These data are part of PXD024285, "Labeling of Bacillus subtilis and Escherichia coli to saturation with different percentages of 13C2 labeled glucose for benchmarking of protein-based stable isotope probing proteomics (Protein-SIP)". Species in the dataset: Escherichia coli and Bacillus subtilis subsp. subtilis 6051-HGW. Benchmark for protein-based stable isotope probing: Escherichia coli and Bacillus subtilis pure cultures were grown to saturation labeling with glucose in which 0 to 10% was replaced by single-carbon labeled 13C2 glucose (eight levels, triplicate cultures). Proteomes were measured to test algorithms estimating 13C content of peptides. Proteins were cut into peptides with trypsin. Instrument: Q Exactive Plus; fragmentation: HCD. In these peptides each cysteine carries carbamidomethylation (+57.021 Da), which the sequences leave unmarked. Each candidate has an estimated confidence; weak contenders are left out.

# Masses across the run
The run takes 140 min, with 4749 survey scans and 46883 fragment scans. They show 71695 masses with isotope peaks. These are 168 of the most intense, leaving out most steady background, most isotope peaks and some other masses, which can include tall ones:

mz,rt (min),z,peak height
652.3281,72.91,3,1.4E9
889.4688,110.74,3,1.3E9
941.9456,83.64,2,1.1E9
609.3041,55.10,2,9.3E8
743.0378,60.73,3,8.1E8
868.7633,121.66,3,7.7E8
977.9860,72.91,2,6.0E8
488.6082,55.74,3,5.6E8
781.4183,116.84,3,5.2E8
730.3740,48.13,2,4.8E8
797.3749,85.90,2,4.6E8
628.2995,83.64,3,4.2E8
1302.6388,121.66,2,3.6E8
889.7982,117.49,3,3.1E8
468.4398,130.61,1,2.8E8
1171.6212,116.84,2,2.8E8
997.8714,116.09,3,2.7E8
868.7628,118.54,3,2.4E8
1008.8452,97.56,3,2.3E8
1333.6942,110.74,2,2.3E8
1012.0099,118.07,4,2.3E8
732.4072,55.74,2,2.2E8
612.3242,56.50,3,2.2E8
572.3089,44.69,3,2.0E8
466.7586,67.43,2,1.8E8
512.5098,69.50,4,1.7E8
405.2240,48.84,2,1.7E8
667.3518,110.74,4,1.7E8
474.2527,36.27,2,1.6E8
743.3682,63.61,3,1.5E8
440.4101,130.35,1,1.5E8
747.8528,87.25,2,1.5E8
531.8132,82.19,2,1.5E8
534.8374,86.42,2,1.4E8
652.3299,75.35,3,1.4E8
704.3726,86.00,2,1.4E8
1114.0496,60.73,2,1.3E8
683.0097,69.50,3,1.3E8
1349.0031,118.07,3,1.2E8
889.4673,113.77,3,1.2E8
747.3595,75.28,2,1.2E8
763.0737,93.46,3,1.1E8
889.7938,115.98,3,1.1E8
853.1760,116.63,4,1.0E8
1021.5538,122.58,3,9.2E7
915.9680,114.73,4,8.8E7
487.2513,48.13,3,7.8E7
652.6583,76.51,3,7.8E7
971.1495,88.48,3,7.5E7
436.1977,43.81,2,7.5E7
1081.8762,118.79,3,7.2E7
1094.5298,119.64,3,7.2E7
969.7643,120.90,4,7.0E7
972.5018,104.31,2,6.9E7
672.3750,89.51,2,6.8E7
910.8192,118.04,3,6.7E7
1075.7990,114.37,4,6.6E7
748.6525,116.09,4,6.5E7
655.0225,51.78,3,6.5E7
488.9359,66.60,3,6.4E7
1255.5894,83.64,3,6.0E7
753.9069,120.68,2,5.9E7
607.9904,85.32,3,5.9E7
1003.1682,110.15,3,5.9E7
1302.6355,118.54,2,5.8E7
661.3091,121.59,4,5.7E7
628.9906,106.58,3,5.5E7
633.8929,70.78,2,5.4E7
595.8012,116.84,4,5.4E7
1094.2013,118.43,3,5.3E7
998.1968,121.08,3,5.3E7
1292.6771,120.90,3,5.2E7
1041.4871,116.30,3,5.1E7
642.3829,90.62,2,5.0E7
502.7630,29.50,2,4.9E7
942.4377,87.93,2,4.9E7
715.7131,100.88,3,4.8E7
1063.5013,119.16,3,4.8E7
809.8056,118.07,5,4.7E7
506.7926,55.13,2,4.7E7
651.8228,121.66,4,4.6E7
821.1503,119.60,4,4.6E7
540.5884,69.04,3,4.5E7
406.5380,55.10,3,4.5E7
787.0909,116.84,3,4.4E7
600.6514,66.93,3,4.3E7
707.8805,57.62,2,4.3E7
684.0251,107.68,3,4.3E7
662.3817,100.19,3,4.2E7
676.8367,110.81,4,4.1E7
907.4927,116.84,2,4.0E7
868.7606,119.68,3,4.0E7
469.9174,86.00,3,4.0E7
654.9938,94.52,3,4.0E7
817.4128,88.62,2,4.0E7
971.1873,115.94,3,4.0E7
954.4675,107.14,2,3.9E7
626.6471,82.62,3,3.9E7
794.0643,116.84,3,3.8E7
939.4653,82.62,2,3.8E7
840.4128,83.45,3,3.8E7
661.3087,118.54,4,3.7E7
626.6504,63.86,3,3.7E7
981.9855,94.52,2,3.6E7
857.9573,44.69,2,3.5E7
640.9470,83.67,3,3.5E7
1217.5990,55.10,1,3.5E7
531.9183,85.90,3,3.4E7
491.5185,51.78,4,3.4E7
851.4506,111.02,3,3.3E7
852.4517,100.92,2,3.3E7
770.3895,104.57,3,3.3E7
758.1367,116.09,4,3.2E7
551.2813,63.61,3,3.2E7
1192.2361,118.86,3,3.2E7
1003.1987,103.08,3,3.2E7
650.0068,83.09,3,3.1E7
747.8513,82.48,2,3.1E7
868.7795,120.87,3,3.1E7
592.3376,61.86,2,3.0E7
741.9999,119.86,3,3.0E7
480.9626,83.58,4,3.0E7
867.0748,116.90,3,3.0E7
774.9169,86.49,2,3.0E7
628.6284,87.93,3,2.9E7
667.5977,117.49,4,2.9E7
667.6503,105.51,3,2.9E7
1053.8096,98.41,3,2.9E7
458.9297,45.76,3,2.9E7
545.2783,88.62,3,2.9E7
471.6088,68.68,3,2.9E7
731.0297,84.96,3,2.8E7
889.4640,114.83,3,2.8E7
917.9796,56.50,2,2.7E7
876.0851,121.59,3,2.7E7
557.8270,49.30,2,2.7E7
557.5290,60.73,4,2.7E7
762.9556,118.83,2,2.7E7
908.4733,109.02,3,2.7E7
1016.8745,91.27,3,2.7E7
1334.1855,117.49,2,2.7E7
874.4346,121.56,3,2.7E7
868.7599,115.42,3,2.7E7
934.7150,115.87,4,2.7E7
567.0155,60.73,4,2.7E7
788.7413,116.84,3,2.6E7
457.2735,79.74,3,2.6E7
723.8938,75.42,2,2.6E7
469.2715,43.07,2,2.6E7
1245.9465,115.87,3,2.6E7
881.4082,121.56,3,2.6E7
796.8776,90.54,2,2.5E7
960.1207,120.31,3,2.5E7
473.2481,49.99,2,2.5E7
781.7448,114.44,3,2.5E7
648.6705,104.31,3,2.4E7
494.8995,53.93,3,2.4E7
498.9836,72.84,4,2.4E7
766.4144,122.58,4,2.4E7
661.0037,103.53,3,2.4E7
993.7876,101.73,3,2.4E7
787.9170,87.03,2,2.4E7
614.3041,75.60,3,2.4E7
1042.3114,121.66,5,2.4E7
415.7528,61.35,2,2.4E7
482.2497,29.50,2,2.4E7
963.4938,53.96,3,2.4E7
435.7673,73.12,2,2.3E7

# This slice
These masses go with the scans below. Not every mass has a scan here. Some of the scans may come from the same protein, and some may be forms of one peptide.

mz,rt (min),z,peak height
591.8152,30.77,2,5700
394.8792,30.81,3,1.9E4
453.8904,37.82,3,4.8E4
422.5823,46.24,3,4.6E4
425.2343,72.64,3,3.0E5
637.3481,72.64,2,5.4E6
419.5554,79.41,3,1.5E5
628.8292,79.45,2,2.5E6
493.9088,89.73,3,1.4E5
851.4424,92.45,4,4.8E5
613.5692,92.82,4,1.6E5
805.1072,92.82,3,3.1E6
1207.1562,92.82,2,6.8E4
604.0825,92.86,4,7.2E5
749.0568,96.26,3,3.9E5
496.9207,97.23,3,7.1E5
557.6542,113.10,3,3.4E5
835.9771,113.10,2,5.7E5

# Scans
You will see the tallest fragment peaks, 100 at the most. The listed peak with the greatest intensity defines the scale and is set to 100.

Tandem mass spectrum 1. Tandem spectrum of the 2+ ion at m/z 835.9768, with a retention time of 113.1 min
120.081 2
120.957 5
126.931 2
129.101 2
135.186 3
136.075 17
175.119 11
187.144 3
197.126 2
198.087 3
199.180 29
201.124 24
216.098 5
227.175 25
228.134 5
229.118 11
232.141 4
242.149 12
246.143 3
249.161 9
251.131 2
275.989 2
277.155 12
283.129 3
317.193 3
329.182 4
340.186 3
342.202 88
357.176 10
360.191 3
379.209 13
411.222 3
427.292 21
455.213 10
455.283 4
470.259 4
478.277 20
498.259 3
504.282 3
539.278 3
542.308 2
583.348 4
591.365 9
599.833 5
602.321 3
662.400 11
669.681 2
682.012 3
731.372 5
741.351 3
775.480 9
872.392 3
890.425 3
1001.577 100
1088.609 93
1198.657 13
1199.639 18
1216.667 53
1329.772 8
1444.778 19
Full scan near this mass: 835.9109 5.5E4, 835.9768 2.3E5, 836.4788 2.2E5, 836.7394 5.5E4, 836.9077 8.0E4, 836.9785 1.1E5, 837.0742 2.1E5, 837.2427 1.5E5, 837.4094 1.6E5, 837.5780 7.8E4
Candidate: LLDIQSPELAIVFGR 99%
Peak labels:
  1001.577 y9
  1088.609 y10
  342.202 b3
  1216.667 y11
  199.180 a2
  227.175 b2
  201.124 int(LD-CO)
  427.292 a4
  478.277 y4
  1444.778 y13
  1199.639 y11-NH3
  1198.657 y11-H2O
  379.209 y3
  242.149 int(IQ)
  175.119 y1
  662.400 y6
  229.118 int(LD)
  357.176 int(DIQ)
  591.365 y5
  775.480 y7
  216.098 int(QS)
  599.833 y11-H2O^2
  455.283 b4
  470.259 int(LDIQ)
  329.182 int(IQS)
  232.141 y2
  583.348 b5
  340.186 int(PEL)
  411.222 int(PELA)
  198.087 int(QS-H2O)
  120.081 immonium F

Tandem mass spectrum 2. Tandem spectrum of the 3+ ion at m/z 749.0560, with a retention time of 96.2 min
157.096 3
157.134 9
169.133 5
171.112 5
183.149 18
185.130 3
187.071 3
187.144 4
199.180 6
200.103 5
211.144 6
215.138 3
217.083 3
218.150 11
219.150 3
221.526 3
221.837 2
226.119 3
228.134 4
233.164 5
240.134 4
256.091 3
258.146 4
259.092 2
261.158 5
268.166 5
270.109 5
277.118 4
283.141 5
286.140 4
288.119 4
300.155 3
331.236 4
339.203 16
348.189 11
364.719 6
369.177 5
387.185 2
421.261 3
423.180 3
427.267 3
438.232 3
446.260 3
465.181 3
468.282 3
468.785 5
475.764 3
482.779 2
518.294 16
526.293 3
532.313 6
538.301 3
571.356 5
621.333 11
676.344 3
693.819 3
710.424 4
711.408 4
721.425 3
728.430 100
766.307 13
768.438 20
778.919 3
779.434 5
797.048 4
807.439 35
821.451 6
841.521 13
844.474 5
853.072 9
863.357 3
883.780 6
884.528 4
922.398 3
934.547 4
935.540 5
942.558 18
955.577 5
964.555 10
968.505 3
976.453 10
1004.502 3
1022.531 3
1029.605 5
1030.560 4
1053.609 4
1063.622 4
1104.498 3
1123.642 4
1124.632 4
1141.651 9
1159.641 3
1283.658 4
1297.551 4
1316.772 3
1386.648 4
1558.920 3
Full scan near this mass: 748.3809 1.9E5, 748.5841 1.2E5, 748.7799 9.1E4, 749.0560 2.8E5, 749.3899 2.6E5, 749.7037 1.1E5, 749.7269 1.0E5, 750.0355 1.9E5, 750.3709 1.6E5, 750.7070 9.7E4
Candidate: MGFEEATPIQAQTIPLGLSNK 99%
Peak labels:
  728.430 y7
  942.558 y9
  339.203 int(PIQ)
  518.294 y5
  766.307 b7
  841.521 y8
  348.189 y3
  976.453 b9
  1141.651 y11
  364.719 y7^2
  268.166 int(PLG)
  261.158 y2
  1053.609 y10-NH3
  1124.632 y11-NH3
  240.134 int(GLS-H2O)
  1386.648 b13-H2O
  711.408 y7-NH3
  1123.642 y11-H2O
  710.424 y7-H2O
  258.146 int(GLS)
  468.282 int(PLGLS)
  863.357 b8
  421.261 y8^2
  1104.498 b10
  538.301 int(PIQAQ)
  465.181 b4
Looks chimeric with: AIDSAVEELTFIAGQKPVVTR, charge 3, m/z 748.75; its peaks: b2 185.130, b3 300.155, b4 387.185, y5 571.356, y8 884.528, y12 1316.772

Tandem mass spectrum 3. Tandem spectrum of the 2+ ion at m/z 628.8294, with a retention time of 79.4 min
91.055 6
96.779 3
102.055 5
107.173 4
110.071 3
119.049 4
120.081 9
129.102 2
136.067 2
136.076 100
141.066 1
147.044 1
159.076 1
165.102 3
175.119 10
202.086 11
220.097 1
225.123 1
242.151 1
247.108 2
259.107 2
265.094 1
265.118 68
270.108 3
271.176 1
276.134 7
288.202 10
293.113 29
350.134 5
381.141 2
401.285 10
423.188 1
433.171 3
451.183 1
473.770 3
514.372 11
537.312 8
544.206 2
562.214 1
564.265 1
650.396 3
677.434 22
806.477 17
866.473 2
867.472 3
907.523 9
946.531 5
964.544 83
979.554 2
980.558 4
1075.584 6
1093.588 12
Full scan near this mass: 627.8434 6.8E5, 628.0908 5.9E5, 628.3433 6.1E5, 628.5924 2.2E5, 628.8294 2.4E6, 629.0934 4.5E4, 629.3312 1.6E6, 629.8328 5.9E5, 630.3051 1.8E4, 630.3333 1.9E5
Candidate: YEGTEYLILR 99%
Peak labels:
  136.076 immonium Y
  964.544 y8
  265.118 a2
  293.113 b2
  677.434 y5
  806.477 y6
  1093.588 y9
  514.372 y4
  288.202 y2
  401.285 y3
  175.119 y1
  907.523 y7
  1075.584 y9-H2O
  946.531 y8-H2O
  350.134 b3
  102.055 immonium E
  473.770 y8-H2O^2
  433.171 b4-H2O
  562.214 b5-H2O
  159.076 int(GT)
  271.176 y2-NH3
  423.188 a4
  451.183 b4
  141.066 int(GT-H2O)
Looks chimeric with: FQLTDIPPAPR, charge 2, m/z 627.85; its peaks: b2 276.134, y5 537.312, y6 650.396, y8 866.473, y9 979.554

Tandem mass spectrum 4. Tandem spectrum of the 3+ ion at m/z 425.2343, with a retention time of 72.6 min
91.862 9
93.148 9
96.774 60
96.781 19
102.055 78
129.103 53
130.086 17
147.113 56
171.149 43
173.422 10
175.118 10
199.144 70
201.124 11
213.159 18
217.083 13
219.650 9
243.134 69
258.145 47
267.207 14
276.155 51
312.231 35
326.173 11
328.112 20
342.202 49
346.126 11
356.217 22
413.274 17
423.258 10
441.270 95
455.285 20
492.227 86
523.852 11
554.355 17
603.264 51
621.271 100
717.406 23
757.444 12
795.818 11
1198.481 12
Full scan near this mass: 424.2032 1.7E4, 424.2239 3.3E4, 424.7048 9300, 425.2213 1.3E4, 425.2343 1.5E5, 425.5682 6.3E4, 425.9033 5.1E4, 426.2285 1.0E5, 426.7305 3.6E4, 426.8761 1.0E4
Candidate: VVIELVESEEK 99%
Peak labels:
  621.271 y5
  441.270 b4
  492.227 y4
  102.055 immonium E
  199.144 b2
  243.134 int(IE)
  147.113 y1
  129.103 y1-H2O
  276.155 y2
  603.264 y5-H2O
  342.202 int(VIE)
  258.145 y2-H2O
  171.149 a2
  312.231 b3
  356.217 int(IEL)
  455.285 int(VIEL)
  328.112 int(ESE-H2O)
  213.159 int(VI)
  130.086 y1-NH3
  554.355 b5
  413.274 a4
  217.083 int(ES)
  346.126 int(ESE)
  423.258 b4-H2O

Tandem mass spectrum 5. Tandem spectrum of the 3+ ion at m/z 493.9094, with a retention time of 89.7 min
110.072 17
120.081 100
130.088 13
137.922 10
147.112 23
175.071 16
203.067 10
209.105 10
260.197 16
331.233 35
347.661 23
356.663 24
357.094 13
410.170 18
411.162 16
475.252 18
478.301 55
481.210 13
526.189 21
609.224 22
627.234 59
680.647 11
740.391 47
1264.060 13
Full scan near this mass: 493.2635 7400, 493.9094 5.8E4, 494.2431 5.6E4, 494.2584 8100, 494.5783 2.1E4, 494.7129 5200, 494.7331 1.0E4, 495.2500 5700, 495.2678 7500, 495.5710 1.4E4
Candidate: DSAHDTIDFFALK 99%
Peak labels:
  120.081 immonium F
  627.234 b6
  478.301 y4
  740.391 y6
  331.233 y3
  147.112 y1
  609.224 b6-H2O
  526.189 b5
  410.170 int(DFF)
  110.072 immonium H
  260.197 y2
  411.162 b4
  175.071 a2
  481.210 int(DFFA)
  130.088 y1-NH3
  203.067 b2
  209.105 int(AH)

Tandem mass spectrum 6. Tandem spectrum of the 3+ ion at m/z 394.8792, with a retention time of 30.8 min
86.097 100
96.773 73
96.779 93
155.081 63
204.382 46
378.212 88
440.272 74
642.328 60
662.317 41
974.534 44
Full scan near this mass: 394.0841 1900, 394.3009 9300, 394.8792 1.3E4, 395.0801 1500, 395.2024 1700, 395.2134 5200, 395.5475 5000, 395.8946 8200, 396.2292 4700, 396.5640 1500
Candidate: QAEVISDHRK 90%
Peak labels:
  86.097 immonium L/I
  378.212 y6^2
  440.272 y3
  642.328 y5

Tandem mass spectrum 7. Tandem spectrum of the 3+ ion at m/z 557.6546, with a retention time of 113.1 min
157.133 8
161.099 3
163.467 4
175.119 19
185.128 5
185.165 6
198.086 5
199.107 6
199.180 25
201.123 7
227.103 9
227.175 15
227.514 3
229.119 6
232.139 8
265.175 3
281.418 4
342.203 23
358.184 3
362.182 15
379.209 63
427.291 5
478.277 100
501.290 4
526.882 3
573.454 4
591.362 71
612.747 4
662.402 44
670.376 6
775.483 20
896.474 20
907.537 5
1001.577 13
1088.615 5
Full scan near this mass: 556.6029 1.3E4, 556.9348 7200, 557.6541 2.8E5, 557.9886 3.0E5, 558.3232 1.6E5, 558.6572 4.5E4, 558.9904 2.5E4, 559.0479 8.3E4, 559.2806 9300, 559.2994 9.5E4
The same neutral mass as scan 1, in a different charge state and at about the same time. The peaks in common include scan 1's y2, y3, y4, y5, y6, y7, y9 and y10.
Candidate: LLDIQSPELAIVFGR 99%
Peak labels:
  478.277 y4
  591.362 y5
  379.209 y3
  662.402 y6
  199.180 a2
  342.203 b3
  775.483 y7
  896.474 b8
  175.119 y1
  227.175 b2
  362.182 y3-NH3
  1001.577 y9
  227.103 int(PE)
  232.139 y2
  157.133 int(LA-CO)
  201.123 int(LD-CO)
  199.107 int(PE-CO)
  670.376 b6
  229.119 int(LD)
  185.128 int(LA)
  1088.615 y10
  501.290 y9^2

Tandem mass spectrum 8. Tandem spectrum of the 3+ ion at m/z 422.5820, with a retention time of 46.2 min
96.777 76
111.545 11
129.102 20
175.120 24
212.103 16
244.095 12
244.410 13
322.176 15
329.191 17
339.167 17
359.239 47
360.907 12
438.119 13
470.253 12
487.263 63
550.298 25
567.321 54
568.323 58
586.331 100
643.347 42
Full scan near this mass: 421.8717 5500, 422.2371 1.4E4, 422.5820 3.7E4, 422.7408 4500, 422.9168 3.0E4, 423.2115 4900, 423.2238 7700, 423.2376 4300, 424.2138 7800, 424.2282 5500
Candidate: KNPNIIVGTPGR 90%
Peak labels:
  586.331 y6
  487.263 y5
  568.323 y6-H2O
  567.321 b5
  550.298 b5-NH3
  175.120 y1
  329.191 y3
  212.103 int(NP)

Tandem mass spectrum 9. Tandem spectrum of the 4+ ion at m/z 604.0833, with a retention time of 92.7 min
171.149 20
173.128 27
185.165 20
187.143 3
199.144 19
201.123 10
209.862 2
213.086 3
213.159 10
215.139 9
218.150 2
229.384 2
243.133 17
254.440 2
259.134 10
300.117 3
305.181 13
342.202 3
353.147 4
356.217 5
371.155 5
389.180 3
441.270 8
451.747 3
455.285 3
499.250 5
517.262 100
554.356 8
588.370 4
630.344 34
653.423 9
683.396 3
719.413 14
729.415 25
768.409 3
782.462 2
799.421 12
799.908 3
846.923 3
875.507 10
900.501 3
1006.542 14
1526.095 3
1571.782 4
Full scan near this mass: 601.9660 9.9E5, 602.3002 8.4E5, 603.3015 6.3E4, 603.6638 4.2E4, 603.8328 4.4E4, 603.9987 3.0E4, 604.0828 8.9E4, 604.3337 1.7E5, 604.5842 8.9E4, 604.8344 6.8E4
Against scan 4, this peptide measures about 1139.62 Da heavier. Shared peaks include scan 4's b2, b4 and b5.
Candidate: VVIELVESEEKTASGIVLPDSAK 90%
Peak labels:
  517.262 y5
  630.344 y6
  729.415 y7
  171.149 a2
  185.165 int(VI-CO)
  199.144 b2
  243.133 int(IE)
  305.181 y3
  259.134 y5^2
  213.159 int(VI)
  201.123 y2-NH3
  215.139 int(IE-CO)
  653.423 b6
  554.356 b5
  441.270 b4
  371.155 int(PDSA)
  356.217 int(IEL)
  499.250 y5-H2O
  342.202 int(VIE)
  213.086 int(PD)
  300.117 int(PDS)
  455.285 int(VIEL)
  782.462 b7
  218.150 y2

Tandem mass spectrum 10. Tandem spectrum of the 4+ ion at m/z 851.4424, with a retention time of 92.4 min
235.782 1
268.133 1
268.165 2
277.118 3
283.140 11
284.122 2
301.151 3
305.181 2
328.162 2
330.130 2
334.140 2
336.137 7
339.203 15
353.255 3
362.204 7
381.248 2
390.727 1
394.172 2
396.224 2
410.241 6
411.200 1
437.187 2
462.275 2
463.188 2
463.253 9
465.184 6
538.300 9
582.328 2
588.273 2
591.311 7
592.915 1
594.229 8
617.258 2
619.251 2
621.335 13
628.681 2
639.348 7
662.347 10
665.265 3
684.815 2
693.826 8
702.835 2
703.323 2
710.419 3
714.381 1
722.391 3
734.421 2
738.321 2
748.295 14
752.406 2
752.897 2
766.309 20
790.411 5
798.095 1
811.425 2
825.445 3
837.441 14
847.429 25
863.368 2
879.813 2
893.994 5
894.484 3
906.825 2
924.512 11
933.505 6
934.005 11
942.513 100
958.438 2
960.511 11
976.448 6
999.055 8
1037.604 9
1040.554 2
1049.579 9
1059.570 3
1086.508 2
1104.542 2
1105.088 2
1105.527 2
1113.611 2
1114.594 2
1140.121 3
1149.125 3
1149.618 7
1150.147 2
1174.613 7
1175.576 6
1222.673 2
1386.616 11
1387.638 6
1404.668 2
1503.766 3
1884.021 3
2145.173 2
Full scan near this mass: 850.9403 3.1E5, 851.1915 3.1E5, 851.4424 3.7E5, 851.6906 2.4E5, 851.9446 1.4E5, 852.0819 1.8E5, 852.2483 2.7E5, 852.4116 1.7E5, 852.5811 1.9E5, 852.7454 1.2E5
Candidate: MGFEEATPIQAQTIPLGLSNKDVIGQAQTGTGK isolated at M+2 99%
Peak labels:
  942.513 y19^2
  847.429 y9
  766.309 b7
  339.203 int(PIQ)
  837.441 y17^2
  748.295 b7-H2O
  960.511 y10
  283.140 int(AQT-H2O)
  934.005 y19-NH3^2
  1386.616 b13-H2O
  662.347 y7
  463.253 y5
  538.300 int(PIQAQ)
  1049.579 y21^2
  594.229 b5
  999.055 y20^2
  591.311 y6
  336.137 b3
  1174.613 y12
  1149.618 y23^2 iso1
  639.348 int(PIQAQT)
  362.204 y4
  1387.638 b13-NH3
  976.448 b9
  465.184 b4
  933.505 y19-H2O^2
  410.241 int(PIQA)
  893.994 y18^2
  790.411 y8
  665.265 b6
  1140.121 y23-H2O^2
  1884.021 y19
  277.118 int(FE)
  1149.125 y23^2
  301.151 int(AQT)
  1059.570 y11
  1503.766 y15
  628.681 y19^3
  268.165 int(PLG)
  752.406 y15^2
  1040.554 y21-H2O^2
  1105.088 b21-H2O^2
  381.248 int(IPLG)
  1404.668 b13
  334.140 int(GFE)
  1086.508 b10-H2O
  437.187 a4
  328.162 int(QAQ)
  305.181 y3
  330.130 int(EEA)
  863.368 b8
  1113.611 y22^2
  582.328 int(PLGLSN)
  958.438 b9-H2O

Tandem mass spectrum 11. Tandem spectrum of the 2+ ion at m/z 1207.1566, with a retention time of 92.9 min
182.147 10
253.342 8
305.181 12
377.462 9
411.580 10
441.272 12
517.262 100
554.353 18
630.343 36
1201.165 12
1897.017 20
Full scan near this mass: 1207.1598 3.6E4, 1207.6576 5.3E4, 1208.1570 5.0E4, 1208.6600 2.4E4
The same neutral mass as scan 9, at another charge and at about the same time. Shared peaks include that scan's b4, b5, y3, y5 and y6.
Candidate: VVIELVESEEKTASGIVLPDSAK 60%
Peak labels:
  517.262 y5
  630.343 y6
  554.353 b5
  305.181 y3
  441.272 b4

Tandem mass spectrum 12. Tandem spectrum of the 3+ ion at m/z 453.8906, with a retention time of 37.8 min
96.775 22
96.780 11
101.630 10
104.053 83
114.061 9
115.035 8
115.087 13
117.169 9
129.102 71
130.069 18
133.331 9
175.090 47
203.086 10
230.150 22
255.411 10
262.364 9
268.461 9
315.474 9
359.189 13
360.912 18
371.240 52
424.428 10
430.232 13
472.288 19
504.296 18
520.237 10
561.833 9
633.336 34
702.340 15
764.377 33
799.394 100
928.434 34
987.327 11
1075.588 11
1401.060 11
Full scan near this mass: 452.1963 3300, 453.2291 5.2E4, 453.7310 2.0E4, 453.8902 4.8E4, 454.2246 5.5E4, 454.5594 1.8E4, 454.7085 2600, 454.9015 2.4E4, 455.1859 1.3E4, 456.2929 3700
Candidate: MATKEPDDTPVR 99%
Peak labels:
  799.394 y7
  104.053 immonium M
  371.240 y3
  175.090 a2
  928.434 y8
  230.150 int(TK)
  472.288 y4
  702.340 y6
  359.189 int(TKE)
  430.232 int(ATKE)
  203.086 b2

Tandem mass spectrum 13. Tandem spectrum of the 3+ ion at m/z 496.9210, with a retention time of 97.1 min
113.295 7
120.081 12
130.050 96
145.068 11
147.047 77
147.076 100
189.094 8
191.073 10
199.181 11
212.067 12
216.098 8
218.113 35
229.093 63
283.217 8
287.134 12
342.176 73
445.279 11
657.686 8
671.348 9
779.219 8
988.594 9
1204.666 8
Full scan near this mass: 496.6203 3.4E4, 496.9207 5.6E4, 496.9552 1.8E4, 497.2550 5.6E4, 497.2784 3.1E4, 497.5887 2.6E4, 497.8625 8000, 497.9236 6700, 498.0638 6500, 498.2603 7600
Candidate: unknown

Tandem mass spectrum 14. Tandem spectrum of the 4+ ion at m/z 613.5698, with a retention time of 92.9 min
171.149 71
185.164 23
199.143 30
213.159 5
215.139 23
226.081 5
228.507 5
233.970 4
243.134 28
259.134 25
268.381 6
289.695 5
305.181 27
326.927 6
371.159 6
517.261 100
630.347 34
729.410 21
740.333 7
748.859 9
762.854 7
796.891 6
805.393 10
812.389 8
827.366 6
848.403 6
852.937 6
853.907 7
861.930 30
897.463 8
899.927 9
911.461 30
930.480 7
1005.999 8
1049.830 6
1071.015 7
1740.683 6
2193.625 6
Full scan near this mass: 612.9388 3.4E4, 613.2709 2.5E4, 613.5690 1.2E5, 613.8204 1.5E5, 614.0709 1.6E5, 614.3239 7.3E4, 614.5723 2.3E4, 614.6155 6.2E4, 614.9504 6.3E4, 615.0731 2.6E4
Candidate: VVIELVESEEKTASGIVLPDSAK plus a calcium ion in place of two protons (+37.947 Da), site not determined 40%
Peak labels:
  517.261 y5
  171.149 a2
  630.347 y6
  911.461 b17^2
  199.143 b2
  861.930 b16^2
  243.134 int(IE)
  305.181 y3
  259.134 y5^2
  185.164 int(VI-CO)
  215.139 int(IE-CO)
  729.410 y7
  805.393 b15^2
  899.927 y17^2
  1005.999 y19^2
  371.159 int(PDSA)
  213.159 int(VI)

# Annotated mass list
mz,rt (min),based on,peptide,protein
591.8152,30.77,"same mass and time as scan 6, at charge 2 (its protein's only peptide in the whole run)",QAEVISDHRK,sdpR (rests on one peptide)
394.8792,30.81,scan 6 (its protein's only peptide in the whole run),QAEVISDHRK,sdpR (rests on one peptide)
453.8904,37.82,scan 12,MATKEPDDTPVR,cshA
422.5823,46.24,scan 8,KNPNIIVGTPGR,cshA
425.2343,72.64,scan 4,VVIELVESEEK,groES
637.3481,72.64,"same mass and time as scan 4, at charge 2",VVIELVESEEK,groES
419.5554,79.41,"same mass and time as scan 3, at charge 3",YEGTEYLILR,groES
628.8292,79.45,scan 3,YEGTEYLILR,groES
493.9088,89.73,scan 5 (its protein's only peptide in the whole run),DSAHDTIDFFALK,yhzB (rests on one peptide)
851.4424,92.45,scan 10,MGFEEATPIQAQTIPLGLSNKDVIGQAQTGTGK isolated at M+2,cshA
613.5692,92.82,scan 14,"VVIELVESEEKTASGIVLPDSAK and a calcium ion in place of two protons (+37.947 Da), position not fixed by the fragments (only a guess)","groES, if the peptide is right"
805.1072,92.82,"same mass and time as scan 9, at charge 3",VVIELVESEEKTASGIVLPDSAK,groES
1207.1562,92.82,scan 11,VVIELVESEEKTASGIVLPDSAK (uncertain),"groES, if the peptide is right"
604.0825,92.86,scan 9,VVIELVESEEKTASGIVLPDSAK,groES
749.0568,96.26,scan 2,MGFEEATPIQAQTIPLGLSNK,cshA
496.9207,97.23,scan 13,no label,-
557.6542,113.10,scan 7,LLDIQSPELAIVFGR,cshA
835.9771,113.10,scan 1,LLDIQSPELAIVFGR,cshA

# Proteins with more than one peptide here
- Scans 1, 2, 7, 8, 10 and 12: 5 peptides of DEAD-box ATP-dependent RNA helicase CshA (cshA, P96614). These scans cover residues 21-53, 120-131, 235-249 and 422-433 of its 494 residues.
- Scans 3, 4 and 9: 3 peptides of Co-chaperonin GroES (groES, P28599). These scans cover residues 9-31 and 76-85 of its 94 residues. Scans 11 and 14 may belong here too.